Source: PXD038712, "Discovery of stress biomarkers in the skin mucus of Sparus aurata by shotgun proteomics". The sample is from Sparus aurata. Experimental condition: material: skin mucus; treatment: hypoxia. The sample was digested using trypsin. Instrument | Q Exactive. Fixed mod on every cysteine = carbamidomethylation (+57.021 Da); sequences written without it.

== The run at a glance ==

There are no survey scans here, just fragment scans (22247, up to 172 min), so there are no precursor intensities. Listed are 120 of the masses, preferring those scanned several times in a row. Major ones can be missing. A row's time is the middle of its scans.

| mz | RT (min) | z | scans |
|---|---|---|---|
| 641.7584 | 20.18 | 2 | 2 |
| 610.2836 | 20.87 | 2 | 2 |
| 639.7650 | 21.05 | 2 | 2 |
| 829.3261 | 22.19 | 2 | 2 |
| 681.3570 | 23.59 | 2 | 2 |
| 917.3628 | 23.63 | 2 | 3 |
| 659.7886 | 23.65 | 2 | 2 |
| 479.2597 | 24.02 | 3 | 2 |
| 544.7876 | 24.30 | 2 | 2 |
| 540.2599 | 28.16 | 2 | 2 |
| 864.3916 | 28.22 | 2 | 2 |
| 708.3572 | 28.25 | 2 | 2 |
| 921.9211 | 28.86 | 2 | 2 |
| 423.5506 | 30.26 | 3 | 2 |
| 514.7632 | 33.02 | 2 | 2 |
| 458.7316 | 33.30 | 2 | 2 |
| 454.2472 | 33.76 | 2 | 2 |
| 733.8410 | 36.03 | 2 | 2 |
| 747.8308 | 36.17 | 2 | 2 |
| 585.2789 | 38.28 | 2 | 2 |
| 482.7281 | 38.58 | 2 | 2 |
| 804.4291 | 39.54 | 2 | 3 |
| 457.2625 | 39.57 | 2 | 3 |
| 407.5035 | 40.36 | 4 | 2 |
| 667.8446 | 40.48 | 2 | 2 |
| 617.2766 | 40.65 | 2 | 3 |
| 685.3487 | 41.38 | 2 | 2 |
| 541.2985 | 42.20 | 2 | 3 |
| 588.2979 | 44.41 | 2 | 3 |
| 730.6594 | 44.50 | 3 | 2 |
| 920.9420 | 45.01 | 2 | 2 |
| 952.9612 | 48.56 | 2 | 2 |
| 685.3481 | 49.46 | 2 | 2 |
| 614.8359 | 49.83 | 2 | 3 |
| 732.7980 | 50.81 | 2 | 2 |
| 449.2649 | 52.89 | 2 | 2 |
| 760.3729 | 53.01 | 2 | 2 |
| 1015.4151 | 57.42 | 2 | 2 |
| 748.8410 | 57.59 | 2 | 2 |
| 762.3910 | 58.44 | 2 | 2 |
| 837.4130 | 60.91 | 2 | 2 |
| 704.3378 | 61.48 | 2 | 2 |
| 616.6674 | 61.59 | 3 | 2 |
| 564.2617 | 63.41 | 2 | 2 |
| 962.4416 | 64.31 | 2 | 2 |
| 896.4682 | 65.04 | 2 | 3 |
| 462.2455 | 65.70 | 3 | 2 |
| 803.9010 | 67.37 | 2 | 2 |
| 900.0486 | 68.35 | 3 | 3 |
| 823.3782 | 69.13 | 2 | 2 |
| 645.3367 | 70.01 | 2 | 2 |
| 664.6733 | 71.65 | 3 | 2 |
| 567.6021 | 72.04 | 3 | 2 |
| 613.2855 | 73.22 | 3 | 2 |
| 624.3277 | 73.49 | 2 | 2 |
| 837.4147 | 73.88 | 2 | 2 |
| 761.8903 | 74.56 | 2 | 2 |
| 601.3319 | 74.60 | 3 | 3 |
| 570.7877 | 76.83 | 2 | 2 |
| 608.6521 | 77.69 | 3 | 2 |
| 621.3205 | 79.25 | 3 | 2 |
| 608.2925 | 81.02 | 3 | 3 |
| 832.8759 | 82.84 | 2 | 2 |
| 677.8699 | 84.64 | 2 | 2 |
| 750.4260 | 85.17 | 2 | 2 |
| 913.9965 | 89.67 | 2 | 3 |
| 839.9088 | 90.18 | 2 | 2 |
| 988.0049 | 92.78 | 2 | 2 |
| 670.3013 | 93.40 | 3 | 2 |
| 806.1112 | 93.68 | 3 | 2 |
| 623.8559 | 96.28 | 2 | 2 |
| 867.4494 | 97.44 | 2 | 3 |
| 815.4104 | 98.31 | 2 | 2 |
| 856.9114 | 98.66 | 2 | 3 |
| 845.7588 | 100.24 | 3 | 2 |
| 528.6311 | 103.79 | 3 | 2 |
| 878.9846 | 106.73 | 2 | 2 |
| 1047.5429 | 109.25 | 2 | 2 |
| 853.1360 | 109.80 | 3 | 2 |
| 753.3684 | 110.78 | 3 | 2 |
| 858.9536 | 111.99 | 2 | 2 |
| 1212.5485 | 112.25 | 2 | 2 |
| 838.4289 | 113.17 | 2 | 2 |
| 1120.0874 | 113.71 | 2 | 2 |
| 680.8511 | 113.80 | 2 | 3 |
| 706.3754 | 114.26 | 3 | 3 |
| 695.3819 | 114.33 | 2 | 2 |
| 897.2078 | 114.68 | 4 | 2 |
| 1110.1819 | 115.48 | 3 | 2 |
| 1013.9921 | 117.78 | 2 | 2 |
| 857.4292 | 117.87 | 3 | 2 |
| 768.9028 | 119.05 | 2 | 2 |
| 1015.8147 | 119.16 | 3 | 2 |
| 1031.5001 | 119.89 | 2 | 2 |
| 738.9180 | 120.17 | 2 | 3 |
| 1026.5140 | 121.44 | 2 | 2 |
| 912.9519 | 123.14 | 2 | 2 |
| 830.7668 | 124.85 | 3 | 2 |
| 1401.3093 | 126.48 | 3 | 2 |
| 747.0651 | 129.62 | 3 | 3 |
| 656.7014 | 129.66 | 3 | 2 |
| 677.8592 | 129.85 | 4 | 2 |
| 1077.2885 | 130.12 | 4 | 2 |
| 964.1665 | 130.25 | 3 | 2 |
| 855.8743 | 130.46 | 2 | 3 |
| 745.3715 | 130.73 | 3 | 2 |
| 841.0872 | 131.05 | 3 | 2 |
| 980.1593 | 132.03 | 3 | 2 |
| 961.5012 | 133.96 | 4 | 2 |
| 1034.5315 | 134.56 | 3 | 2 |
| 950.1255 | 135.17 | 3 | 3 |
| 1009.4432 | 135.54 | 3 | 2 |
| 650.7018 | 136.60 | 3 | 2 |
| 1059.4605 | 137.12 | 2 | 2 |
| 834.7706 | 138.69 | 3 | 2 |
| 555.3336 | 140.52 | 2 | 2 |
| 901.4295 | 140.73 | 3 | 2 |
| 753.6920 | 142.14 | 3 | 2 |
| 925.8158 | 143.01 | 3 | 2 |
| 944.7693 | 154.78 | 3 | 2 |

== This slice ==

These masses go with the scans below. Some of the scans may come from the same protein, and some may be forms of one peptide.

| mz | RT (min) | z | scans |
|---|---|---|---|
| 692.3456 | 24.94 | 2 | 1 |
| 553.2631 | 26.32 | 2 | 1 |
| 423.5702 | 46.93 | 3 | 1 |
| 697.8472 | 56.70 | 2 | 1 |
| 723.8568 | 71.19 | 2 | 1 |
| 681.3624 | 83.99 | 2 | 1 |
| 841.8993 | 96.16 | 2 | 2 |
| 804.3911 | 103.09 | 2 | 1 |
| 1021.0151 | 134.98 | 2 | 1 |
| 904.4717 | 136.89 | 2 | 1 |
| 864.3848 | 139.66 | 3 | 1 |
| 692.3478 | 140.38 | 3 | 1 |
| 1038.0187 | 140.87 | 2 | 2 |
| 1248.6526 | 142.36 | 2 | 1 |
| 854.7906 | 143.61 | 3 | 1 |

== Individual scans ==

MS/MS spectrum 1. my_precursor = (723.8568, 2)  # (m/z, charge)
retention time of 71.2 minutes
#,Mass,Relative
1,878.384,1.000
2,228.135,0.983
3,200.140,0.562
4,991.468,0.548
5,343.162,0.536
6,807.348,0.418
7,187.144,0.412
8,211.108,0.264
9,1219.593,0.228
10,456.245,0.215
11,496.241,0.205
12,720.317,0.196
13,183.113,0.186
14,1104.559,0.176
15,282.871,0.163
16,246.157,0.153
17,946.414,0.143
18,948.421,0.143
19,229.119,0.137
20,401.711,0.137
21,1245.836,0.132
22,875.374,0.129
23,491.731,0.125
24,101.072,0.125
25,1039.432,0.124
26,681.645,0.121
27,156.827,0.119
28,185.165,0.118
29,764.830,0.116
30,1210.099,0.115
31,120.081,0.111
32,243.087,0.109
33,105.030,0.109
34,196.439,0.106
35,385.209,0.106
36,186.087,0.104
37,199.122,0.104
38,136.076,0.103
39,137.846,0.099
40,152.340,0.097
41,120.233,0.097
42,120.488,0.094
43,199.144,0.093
Peak identities: 200.140 (a2), 211.108 (b2-17), 228.135 (b2), 229.119 (int(LD)), 246.157 (y2), 343.162 (b3), 456.245 (b4), 496.241 (y9^2), 720.317 (y6), 807.348 (y7), 878.384 (y8), 991.468 (y9), 1104.559 (y10), 1219.593 (y11)
Best hit: NLDLIASSEEEAR
Confidence in the match: 0.99
Alternatives: n/a

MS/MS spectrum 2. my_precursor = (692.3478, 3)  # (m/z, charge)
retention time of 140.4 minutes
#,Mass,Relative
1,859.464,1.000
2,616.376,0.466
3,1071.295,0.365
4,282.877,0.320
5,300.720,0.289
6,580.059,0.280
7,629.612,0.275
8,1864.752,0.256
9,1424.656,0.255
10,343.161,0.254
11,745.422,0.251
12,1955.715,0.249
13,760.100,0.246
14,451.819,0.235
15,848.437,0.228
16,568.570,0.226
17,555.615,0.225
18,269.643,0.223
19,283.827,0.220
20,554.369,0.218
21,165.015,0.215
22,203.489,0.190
Peak identities: 343.161 (int(VNE)), 616.376 (y6), 745.422 (y7), 859.464 (y8)
Best hit: DTTGENIADSLVNEGLATVR
Confidence in the match: 0.60
Alternatives: other (0.40)

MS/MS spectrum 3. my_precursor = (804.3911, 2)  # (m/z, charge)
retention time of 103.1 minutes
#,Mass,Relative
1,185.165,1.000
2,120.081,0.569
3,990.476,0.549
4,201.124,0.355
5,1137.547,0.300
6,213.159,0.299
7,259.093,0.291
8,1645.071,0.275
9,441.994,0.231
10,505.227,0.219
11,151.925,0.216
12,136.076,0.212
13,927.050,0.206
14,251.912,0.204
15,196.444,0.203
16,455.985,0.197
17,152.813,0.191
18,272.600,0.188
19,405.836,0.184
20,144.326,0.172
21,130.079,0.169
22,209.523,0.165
Peak identities: 120.081 (F immonium), 185.165 (a2), 213.159 (b2), 259.093 (int(EE)), 505.227 (y4), 990.476 (b9), 1137.547 (y10)
Best hit: VLEEFGSDLLNEDK
Confidence in the match: 0.90
Alternatives: n/a

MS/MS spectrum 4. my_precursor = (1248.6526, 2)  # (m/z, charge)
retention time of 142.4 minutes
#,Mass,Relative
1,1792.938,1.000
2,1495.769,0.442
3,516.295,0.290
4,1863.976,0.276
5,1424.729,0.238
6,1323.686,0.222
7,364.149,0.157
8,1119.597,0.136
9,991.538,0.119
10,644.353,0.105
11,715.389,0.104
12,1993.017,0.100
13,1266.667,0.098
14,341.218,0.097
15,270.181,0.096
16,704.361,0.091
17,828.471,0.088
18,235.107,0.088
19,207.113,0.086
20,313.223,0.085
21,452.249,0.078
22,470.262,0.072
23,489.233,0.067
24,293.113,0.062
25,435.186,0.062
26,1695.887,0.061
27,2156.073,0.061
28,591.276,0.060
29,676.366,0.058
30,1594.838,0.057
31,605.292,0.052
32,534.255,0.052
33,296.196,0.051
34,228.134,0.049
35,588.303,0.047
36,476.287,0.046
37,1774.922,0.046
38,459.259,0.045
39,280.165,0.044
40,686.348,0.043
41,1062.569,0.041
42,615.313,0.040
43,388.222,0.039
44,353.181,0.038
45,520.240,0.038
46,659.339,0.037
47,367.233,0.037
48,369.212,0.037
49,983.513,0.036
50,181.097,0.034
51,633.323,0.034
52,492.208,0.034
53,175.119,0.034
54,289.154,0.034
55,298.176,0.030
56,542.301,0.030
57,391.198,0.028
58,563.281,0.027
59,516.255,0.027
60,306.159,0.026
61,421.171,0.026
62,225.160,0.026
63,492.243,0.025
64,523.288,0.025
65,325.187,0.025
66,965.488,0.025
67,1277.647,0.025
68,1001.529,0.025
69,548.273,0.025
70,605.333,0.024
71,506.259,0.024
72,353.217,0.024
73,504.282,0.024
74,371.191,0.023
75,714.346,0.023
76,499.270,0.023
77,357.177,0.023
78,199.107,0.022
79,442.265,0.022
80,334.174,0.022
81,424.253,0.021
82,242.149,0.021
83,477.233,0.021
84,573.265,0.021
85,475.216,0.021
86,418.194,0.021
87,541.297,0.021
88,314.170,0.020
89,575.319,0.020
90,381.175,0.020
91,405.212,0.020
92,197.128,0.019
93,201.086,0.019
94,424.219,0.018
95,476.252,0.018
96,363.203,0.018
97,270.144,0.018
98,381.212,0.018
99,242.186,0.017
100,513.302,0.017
Peak identities: 175.119 (y1), 181.097 (int(PT-18)), 199.107 (int(PT)), 201.086 (int(EA)), 207.113 (int(AY-28)), 228.134 (int(GVA)), 235.107 (int(AY)), 242.186 (a3), 270.144 (int(APT)), 270.181 (b3), 280.165 (int(PTV-18)), 293.113 (int(YE)), 298.176 (int(PTV)), 306.159 (y2), 313.223 (a4), 334.174 (int(VAY)), 341.218 (b4), 364.149 (int(AYE)), 369.212 (int(APTV)), 391.198 (int(GVAY)), 405.212 (int(GAYL)), 435.186 (int(AYEA)), 470.262 (int(PTVAT)), 476.252 (int(YLAQ)), 476.287 (a5), 499.270 (y4-17), 504.282 (b5), 516.295 (y4), 615.313 (b6-18), 633.323 (b6), 644.353 (y5), 676.366 (a7), 686.348 (b7-18), 704.361 (b7), 715.389 (y6), 828.471 (y7), 983.513 (b10-18), 991.538 (y8), 1001.529 (b10), 1062.569 (y9), 1119.597 (y10), 1266.667 (y11), 1323.686 (y12), 1424.729 (y13), 1495.769 (y14), 1594.838 (y15), 1695.887 (y16), 1774.922 (y17-18), 1792.938 (y17), 1863.976 (y18), 1993.017 (y19), 2156.073 (y20)
Best hit: LGVAYEAPTVATGFGAYLAQPLMR
Confidence in the match: 0.99
Alternatives: n/a

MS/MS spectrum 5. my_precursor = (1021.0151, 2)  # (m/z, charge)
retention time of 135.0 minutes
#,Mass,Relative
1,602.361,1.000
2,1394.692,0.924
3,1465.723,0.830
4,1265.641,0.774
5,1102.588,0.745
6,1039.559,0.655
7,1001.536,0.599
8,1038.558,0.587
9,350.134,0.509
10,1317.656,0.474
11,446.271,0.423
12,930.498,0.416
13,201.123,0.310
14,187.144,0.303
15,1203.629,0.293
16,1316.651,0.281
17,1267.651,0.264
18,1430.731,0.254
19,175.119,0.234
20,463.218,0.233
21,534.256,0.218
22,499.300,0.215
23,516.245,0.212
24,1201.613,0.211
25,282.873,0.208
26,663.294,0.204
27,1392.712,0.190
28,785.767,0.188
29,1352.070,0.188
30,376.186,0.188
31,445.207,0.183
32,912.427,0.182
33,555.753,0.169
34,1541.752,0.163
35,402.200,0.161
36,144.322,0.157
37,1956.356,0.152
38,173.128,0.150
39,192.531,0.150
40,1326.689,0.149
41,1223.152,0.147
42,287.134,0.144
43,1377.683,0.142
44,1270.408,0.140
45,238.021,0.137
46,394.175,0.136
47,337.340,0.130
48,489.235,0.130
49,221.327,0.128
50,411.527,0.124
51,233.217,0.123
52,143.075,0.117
Peak identities: 173.128 (a2), 175.119 (y1), 201.123 (b2), 287.134 (int(TAN)), 350.134 (int(SFD)), 376.186 (int(FDL)), 445.207 (b4-18), 446.271 (y4), 463.218 (b4), 602.361 (y6), 930.498 (y9), 1001.536 (y10), 1102.588 (y11), 1265.641 (y12), 1394.692 (y13), 1465.723 (y14)
Best hit: ISFDLAEYTANVDGVGTLR
Confidence in the match: 0.99
Alternatives: n/a

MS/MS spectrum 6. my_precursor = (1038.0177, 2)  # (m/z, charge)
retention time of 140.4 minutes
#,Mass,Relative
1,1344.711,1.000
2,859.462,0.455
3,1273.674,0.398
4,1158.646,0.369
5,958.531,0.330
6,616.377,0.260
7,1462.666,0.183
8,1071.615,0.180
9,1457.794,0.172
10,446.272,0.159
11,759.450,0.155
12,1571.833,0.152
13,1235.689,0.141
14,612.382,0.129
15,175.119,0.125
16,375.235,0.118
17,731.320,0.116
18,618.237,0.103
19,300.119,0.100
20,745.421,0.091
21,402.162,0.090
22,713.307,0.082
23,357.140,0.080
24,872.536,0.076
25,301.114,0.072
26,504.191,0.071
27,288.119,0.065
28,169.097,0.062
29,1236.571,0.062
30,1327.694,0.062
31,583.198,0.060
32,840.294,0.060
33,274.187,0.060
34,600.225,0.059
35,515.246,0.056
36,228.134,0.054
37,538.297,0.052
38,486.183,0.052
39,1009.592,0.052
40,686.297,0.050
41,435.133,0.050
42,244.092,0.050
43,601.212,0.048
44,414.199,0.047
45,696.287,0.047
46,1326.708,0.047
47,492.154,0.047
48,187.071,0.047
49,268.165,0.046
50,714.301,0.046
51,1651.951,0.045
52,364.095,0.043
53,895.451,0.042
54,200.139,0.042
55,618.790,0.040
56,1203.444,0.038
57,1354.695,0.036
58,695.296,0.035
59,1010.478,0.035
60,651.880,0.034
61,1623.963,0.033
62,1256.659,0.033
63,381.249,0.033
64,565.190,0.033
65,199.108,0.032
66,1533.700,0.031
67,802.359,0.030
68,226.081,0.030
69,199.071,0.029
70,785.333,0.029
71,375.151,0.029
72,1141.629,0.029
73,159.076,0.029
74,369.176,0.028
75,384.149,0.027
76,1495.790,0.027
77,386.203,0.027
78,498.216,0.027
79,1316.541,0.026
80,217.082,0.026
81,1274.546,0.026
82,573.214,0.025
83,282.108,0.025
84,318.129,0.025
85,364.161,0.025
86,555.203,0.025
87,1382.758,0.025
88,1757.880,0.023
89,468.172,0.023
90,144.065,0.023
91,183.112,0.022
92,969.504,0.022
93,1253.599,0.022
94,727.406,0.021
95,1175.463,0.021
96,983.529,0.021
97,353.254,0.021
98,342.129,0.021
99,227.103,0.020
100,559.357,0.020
Peak identities: 159.076 (int(TG)), 175.119 (y1), 187.071 (int(GE)), 199.071 (b2-18), 200.139 (int(NI-28)), 217.082 (b2), 226.081 (int(EN-18)), 228.134 (int(NI)), 244.092 (int(EN)), 274.187 (y2), 288.119 (int(TGE)), 300.119 (b3-18), 301.114 (int(GEN)), 318.129 (b3), 357.140 (b4-18), 375.151 (b4), 375.235 (y3), 402.162 (int(TGEN)), 414.199 (int(GENI)), 446.272 (y4), 486.183 (b5-18), 504.191 (b5), 559.357 (y5), 600.225 (b6-18), 601.212 (b6-17), 616.377 (y6), 618.237 (b6), 713.307 (b7-18), 727.406 (y7-18), 731.320 (b7), 745.421 (y7), 785.333 (b8-17), 802.359 (b8), 859.462 (y8), 958.531 (y9), 1071.615 (y10), 1141.629 (y11-17), 1158.646 (y11), 1273.674 (y12), 1326.708 (y13-18), 1327.694 (y13-17), 1344.711 (y13), 1457.794 (y14), 1571.833 (y15)
Best hit: DTTGENIADSLVNEGLATVR
Confidence in the match: 0.99
Alternatives: n/a

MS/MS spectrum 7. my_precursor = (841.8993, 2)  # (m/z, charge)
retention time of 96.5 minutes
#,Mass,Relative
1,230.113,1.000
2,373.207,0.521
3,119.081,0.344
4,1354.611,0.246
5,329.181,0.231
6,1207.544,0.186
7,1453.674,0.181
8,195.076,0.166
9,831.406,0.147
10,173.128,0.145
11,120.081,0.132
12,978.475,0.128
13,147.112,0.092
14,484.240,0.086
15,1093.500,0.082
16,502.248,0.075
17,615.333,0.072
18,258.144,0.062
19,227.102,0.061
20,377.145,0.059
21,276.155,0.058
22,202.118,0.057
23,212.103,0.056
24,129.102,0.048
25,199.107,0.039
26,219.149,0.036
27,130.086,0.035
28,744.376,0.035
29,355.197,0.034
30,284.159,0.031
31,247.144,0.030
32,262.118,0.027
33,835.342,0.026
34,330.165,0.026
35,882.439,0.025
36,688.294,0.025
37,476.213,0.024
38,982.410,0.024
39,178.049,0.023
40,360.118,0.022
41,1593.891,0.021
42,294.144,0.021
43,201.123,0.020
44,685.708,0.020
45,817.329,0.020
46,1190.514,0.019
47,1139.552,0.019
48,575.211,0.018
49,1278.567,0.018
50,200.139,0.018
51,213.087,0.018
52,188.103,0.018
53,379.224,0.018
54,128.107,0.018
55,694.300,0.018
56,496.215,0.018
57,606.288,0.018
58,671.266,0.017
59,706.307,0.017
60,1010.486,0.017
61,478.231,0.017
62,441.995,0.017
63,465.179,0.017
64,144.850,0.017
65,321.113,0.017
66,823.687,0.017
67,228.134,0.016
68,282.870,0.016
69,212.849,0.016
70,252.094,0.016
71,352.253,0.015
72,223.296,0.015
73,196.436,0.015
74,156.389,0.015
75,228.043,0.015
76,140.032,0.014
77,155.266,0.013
Peak identities: 120.081 (F immonium), 129.102 (y1-18), 130.086 (y1-17), 147.112 (y1), 199.107 (int(EP-28)), 200.139 (int(QV-28)), 202.118 (a2), 212.103 (b2-18), 213.087 (b2-17), 219.149 (int(VF-28)), 227.102 (int(EP)), 228.134 (int(QV)), 230.113 (b2), 247.144 (int(VF)), 258.144 (y2-18), 262.118 (int(FN)), 276.155 (y2), 329.181 (b3), 330.165 (int(SEL)), 355.197 (y3-18), 373.207 (y3), 377.145 (int(FND)), 476.213 (int(VFND)), 484.240 (y4-18), 502.248 (y4), 615.333 (y5), 688.294 (b6-17), 744.376 (y6), 831.406 (y7), 978.475 (y8), 1093.500 (y9), 1190.514 (y10-17), 1207.544 (y10), 1354.611 (y11), 1453.674 (y12)
Best hit: TQVFNDFSELEPEK
Confidence in the match: 0.99
Alternatives: n/a

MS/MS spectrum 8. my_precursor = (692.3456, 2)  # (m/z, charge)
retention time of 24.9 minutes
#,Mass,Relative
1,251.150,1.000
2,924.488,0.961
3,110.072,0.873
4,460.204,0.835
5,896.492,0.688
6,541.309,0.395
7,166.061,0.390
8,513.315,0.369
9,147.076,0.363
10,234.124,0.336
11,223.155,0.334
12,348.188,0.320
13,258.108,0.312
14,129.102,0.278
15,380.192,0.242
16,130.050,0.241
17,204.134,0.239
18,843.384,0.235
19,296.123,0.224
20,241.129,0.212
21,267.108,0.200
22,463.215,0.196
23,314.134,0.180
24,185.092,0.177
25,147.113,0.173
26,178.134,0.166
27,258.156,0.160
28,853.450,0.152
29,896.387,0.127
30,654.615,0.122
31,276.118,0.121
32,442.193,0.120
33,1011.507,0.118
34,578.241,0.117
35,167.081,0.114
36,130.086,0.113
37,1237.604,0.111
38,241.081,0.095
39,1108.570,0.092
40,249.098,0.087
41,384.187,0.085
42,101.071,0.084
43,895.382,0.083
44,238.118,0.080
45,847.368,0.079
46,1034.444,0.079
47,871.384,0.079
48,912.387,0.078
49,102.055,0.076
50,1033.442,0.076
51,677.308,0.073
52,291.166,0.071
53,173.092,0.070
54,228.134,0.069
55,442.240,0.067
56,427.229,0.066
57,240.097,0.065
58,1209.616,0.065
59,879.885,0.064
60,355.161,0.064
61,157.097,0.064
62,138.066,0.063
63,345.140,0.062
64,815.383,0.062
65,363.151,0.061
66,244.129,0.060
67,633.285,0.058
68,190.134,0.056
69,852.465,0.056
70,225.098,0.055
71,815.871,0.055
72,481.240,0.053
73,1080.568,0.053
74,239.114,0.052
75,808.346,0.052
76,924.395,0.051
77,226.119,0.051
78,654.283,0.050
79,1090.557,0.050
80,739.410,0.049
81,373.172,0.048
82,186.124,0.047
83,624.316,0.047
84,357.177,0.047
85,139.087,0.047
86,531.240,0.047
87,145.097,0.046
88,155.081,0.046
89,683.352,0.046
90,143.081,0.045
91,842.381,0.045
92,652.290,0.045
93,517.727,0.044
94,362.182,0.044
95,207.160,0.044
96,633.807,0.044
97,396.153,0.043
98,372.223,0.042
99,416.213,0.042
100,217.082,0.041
Peak identities: 101.071 (Q immonium), 102.055 (E immonium), 130.050 (y1-17), 147.076 (y1), 226.119 (int(GAP)), 241.129 (b2-17), 258.108 (y2-18), 258.156 (b2), 276.118 (y2), 296.123 (int(PSE-18)), 314.134 (int(PSE)), 345.140 (y3-18), 363.151 (y3), 384.187 (int(PTGGA)), 427.229 (b9^2), 442.193 (y4-18), 442.240 (b4), 460.204 (y4), 513.315 (a5), 531.240 (y5), 541.309 (b5), 739.410 (b7), 843.384 (y9), 853.450 (b9), 896.492 (a10), 924.488 (b10), 1090.557 (b12-18), 1108.570 (b12), 1209.616 (a13), 1237.604 (b13)
Best hit: TRPSVPTGGAPSEQ
Confidence in the match: 0.99
Alternatives: n/a
Apparently also in the isolation window: LHETAAM[Oxidation]AAQHSMVDDGSGK/3 at m/z 691.31, with 147.113 (y1), 204.134 (y2), 251.150 (b2), 291.166 (y3), 348.188 (y4), 380.192 (b3), 463.215 (y5), 481.240 (b4), 578.241 (y6), 677.308 (y7), 808.346 (y8), 895.382 (y9)

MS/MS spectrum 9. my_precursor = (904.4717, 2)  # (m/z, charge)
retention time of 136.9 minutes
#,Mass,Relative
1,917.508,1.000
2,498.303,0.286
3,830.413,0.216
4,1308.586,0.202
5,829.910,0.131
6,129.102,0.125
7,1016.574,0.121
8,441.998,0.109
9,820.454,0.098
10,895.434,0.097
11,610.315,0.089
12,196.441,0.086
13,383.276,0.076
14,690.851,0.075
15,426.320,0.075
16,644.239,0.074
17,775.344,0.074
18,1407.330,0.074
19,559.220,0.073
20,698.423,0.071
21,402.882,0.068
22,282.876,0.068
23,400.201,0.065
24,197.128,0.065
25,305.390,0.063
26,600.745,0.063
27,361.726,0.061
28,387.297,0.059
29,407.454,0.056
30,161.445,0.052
Peak identities: 129.102 (y1-18), 610.315 (y5), 775.344 (b7-17), 820.454 (y7), 917.508 (y8), 1016.574 (y9)
Best hit: SWGSNFIVPPLSFQTK
Confidence in the match: 0.90
Alternatives: n/a

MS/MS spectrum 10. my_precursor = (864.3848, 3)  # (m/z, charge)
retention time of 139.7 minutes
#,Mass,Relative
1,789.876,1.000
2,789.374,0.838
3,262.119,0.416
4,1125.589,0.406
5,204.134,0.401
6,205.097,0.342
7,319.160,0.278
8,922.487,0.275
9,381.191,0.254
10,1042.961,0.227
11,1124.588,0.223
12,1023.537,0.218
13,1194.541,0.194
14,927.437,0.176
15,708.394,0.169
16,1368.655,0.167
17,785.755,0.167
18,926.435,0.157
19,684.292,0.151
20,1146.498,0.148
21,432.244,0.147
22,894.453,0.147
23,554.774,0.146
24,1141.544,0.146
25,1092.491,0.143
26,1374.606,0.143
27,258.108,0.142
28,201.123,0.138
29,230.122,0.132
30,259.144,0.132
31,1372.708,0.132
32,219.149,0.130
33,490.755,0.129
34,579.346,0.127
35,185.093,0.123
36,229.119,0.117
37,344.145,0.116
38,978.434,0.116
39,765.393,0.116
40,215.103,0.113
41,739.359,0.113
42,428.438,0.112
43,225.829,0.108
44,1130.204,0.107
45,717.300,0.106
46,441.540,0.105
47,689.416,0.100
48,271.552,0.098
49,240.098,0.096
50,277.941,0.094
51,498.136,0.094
Peak identities: 204.134 (y2), 205.097 (b2), 262.119 (b3), 319.160 (y3), 432.244 (y4), 684.292 (int(PRDAED)), 789.374 (y14^2), 789.876 (y14^2+i), 894.453 (y8)
Best hit: GFGFVEFDDPRDAEDAVYELDGK
Confidence in the match: 0.90
Alternatives: n/a

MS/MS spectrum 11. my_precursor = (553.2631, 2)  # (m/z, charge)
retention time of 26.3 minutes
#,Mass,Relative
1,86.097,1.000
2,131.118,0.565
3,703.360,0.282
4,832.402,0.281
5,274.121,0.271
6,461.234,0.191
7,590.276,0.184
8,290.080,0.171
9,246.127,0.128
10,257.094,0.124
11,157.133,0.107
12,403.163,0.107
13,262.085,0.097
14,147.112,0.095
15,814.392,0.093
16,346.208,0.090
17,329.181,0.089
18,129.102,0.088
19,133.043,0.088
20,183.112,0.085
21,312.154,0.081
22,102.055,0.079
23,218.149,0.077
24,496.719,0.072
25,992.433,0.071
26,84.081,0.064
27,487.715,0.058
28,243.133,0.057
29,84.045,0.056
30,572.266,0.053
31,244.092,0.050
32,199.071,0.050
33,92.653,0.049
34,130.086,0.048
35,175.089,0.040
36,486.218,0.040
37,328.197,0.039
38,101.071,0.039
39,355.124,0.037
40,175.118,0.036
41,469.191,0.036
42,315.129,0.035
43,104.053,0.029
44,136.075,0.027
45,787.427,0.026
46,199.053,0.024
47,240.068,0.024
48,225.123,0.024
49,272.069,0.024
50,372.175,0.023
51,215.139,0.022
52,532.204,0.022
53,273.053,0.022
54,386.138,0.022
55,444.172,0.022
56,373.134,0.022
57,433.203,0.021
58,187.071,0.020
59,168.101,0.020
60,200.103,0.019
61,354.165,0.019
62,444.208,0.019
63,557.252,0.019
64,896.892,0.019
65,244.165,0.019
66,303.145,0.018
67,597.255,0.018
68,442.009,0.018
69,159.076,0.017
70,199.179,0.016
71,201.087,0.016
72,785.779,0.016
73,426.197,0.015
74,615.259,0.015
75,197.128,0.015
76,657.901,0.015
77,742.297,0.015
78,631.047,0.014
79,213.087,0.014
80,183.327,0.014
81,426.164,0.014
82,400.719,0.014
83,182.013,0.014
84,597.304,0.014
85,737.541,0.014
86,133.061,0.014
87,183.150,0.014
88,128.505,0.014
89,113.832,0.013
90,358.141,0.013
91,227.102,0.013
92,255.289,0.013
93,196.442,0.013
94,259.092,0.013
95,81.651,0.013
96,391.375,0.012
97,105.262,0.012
Peak identities: 84.045 (E-18 immonium), 84.081 (K-17 immonium), 86.097 (L/I immonium), 101.071 (Q immonium), 102.055 (E immonium), 129.102 (y1-18), 130.086 (y1-17), 133.043 (C(cam) immonium), 147.112 (y1), 200.103 (int(QA)), 215.139 (int(EL-28)), 218.149 (y2), 225.123 (int(EL-18)), 243.133 (int(EL)), 244.092 (int(DQ)), 246.127 (a2), 262.085 (int(CE-28)), 272.069 (int(CE-18)), 274.121 (b2), 290.080 (int(CE)), 315.129 (int(DQA)), 328.197 (y3-18), 329.181 (y3-17), 346.208 (y3), 354.165 (int(ELE-18)), 355.124 (int(EDQ-18)), 372.175 (int(ELE)), 373.134 (int(EDQ)), 403.163 (b3), 444.172 (int(EDQA)), 444.208 (y4-17), 461.234 (y4), 486.218 (int(LEDQ)), 487.715 (y8-18^2), 496.719 (y8^2), 532.204 (int(CELE)), 572.266 (y5-18), 590.276 (y5), 703.360 (y6), 814.392 (y7-18), 832.402 (y7), 992.433 (y8)
Best hit: LCELEDQAK
Confidence in the match: 0.99
Alternatives: n/a

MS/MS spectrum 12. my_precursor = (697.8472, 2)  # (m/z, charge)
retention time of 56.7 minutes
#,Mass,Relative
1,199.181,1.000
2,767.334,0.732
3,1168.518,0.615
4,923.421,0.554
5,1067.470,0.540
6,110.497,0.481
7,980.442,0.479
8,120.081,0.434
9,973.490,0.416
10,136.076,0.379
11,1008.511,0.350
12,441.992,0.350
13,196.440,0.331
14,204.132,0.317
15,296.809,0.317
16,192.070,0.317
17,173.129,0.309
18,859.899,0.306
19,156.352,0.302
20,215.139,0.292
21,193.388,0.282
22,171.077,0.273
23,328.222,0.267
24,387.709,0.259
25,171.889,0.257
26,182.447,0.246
Peak identities: 120.081 (F immonium), 199.181 (a2), 215.139 (int(LT)), 328.222 (b3), 767.334 (y6), 923.421 (y8), 980.442 (y9), 1067.470 (y10), 1168.518 (y11)
Best hit: LLTSGGVSDENFR
Confidence in the match: 0.90
Alternatives: n/a

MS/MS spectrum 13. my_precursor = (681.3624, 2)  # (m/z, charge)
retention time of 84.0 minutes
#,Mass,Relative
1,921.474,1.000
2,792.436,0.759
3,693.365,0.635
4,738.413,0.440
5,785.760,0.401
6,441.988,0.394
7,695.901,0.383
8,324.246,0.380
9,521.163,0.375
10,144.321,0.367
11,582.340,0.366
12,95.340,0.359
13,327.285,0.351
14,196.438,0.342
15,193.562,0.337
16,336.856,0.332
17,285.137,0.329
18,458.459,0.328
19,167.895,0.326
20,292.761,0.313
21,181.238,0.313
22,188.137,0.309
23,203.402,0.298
Peak identities: 693.365 (y6), 792.436 (y7), 921.474 (y8)
Best hit: VGGNIEVLGFNSR
Confidence in the match: 0.90
Alternatives: n/a

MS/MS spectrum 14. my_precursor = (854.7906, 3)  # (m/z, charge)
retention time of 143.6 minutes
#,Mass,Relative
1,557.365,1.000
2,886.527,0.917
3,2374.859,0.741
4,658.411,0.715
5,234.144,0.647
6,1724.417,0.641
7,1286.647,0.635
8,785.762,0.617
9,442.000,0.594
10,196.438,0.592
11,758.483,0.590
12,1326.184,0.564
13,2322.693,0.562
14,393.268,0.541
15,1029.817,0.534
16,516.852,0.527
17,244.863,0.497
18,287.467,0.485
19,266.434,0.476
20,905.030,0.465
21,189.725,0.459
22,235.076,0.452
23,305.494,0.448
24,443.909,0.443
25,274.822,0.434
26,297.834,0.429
Peak identities: 234.144 (y2), 557.365 (y5), 658.411 (y6), 886.527 (y8), 1286.647 (b11)
Best hit: LKPNPELMFTDVYQEVTPLLSK
Confidence in the match: 0.60
Alternatives: other (0.40)

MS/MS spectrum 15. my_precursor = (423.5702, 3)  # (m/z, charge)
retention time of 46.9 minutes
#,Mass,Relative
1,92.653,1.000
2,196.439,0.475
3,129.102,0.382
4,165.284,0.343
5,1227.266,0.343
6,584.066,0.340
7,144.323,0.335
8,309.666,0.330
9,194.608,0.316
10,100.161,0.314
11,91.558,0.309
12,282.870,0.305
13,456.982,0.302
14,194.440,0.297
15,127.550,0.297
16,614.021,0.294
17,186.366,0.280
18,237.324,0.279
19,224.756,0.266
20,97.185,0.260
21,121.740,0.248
Peak identities: 129.102 (b2^2)
Best hit: KKAPPSLEEGGR
Confidence in the match: 0.60
Alternatives: other (0.40)

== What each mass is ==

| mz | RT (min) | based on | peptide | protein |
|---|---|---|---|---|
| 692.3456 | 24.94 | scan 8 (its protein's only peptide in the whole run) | TRPSVPTGGAPSEQ | mvb12a (rests on one peptide) |
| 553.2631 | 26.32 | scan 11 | LCELEDQAK | SND1 |
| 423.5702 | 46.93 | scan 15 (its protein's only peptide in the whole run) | KKAPPSLEEGGR (uncertain) | Zgc:158376 (A0A671W239), if the peptide is right (rests on one peptide) |
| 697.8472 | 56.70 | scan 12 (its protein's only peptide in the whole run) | LLTSGGVSDENFR | EIF2B2 (rests on one peptide) |
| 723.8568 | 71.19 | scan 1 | NLDLIASSEEEAR | PLCD1 |
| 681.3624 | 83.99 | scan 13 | VGGNIEVLGFNSR | CHD4 |
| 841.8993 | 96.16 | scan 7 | TQVFNDFSELEPEK | PYGL |
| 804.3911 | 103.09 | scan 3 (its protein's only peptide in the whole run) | VLEEFGSDLLNEDK | COASY (rests on one peptide) |
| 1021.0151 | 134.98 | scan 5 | ISFDLAEYTANVDGVGTLR | GMDS |
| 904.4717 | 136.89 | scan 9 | SWGSNFIVPPLSFQTK | FCGBP |
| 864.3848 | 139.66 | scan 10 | GFGFVEFDDPRDAEDAVYELDGK | SRSF5 |
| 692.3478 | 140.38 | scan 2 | DTTGENIADSLVNEGLATVR (uncertain) | SND1, if the peptide is right |
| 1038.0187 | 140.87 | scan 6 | DTTGENIADSLVNEGLATVR | SND1 |
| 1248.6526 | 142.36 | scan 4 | LGVAYEAPTVATGFGAYLAQPLMR | Proteasome subunit beta type-4 (A0A024CHG3) |
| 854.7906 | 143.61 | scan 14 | LKPNPELMFTDVYQEVTPLLSK (uncertain) | BCKDHA, if the peptide is right |

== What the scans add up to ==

- Scans 6 and 11: 2 peptides of Staphylococcal nuclease domain-containing protein (SND1, A0A671Z3A8). These scans cover residues 116-135 and 149-157 of its 911 residues. Scan 2 may belong here too.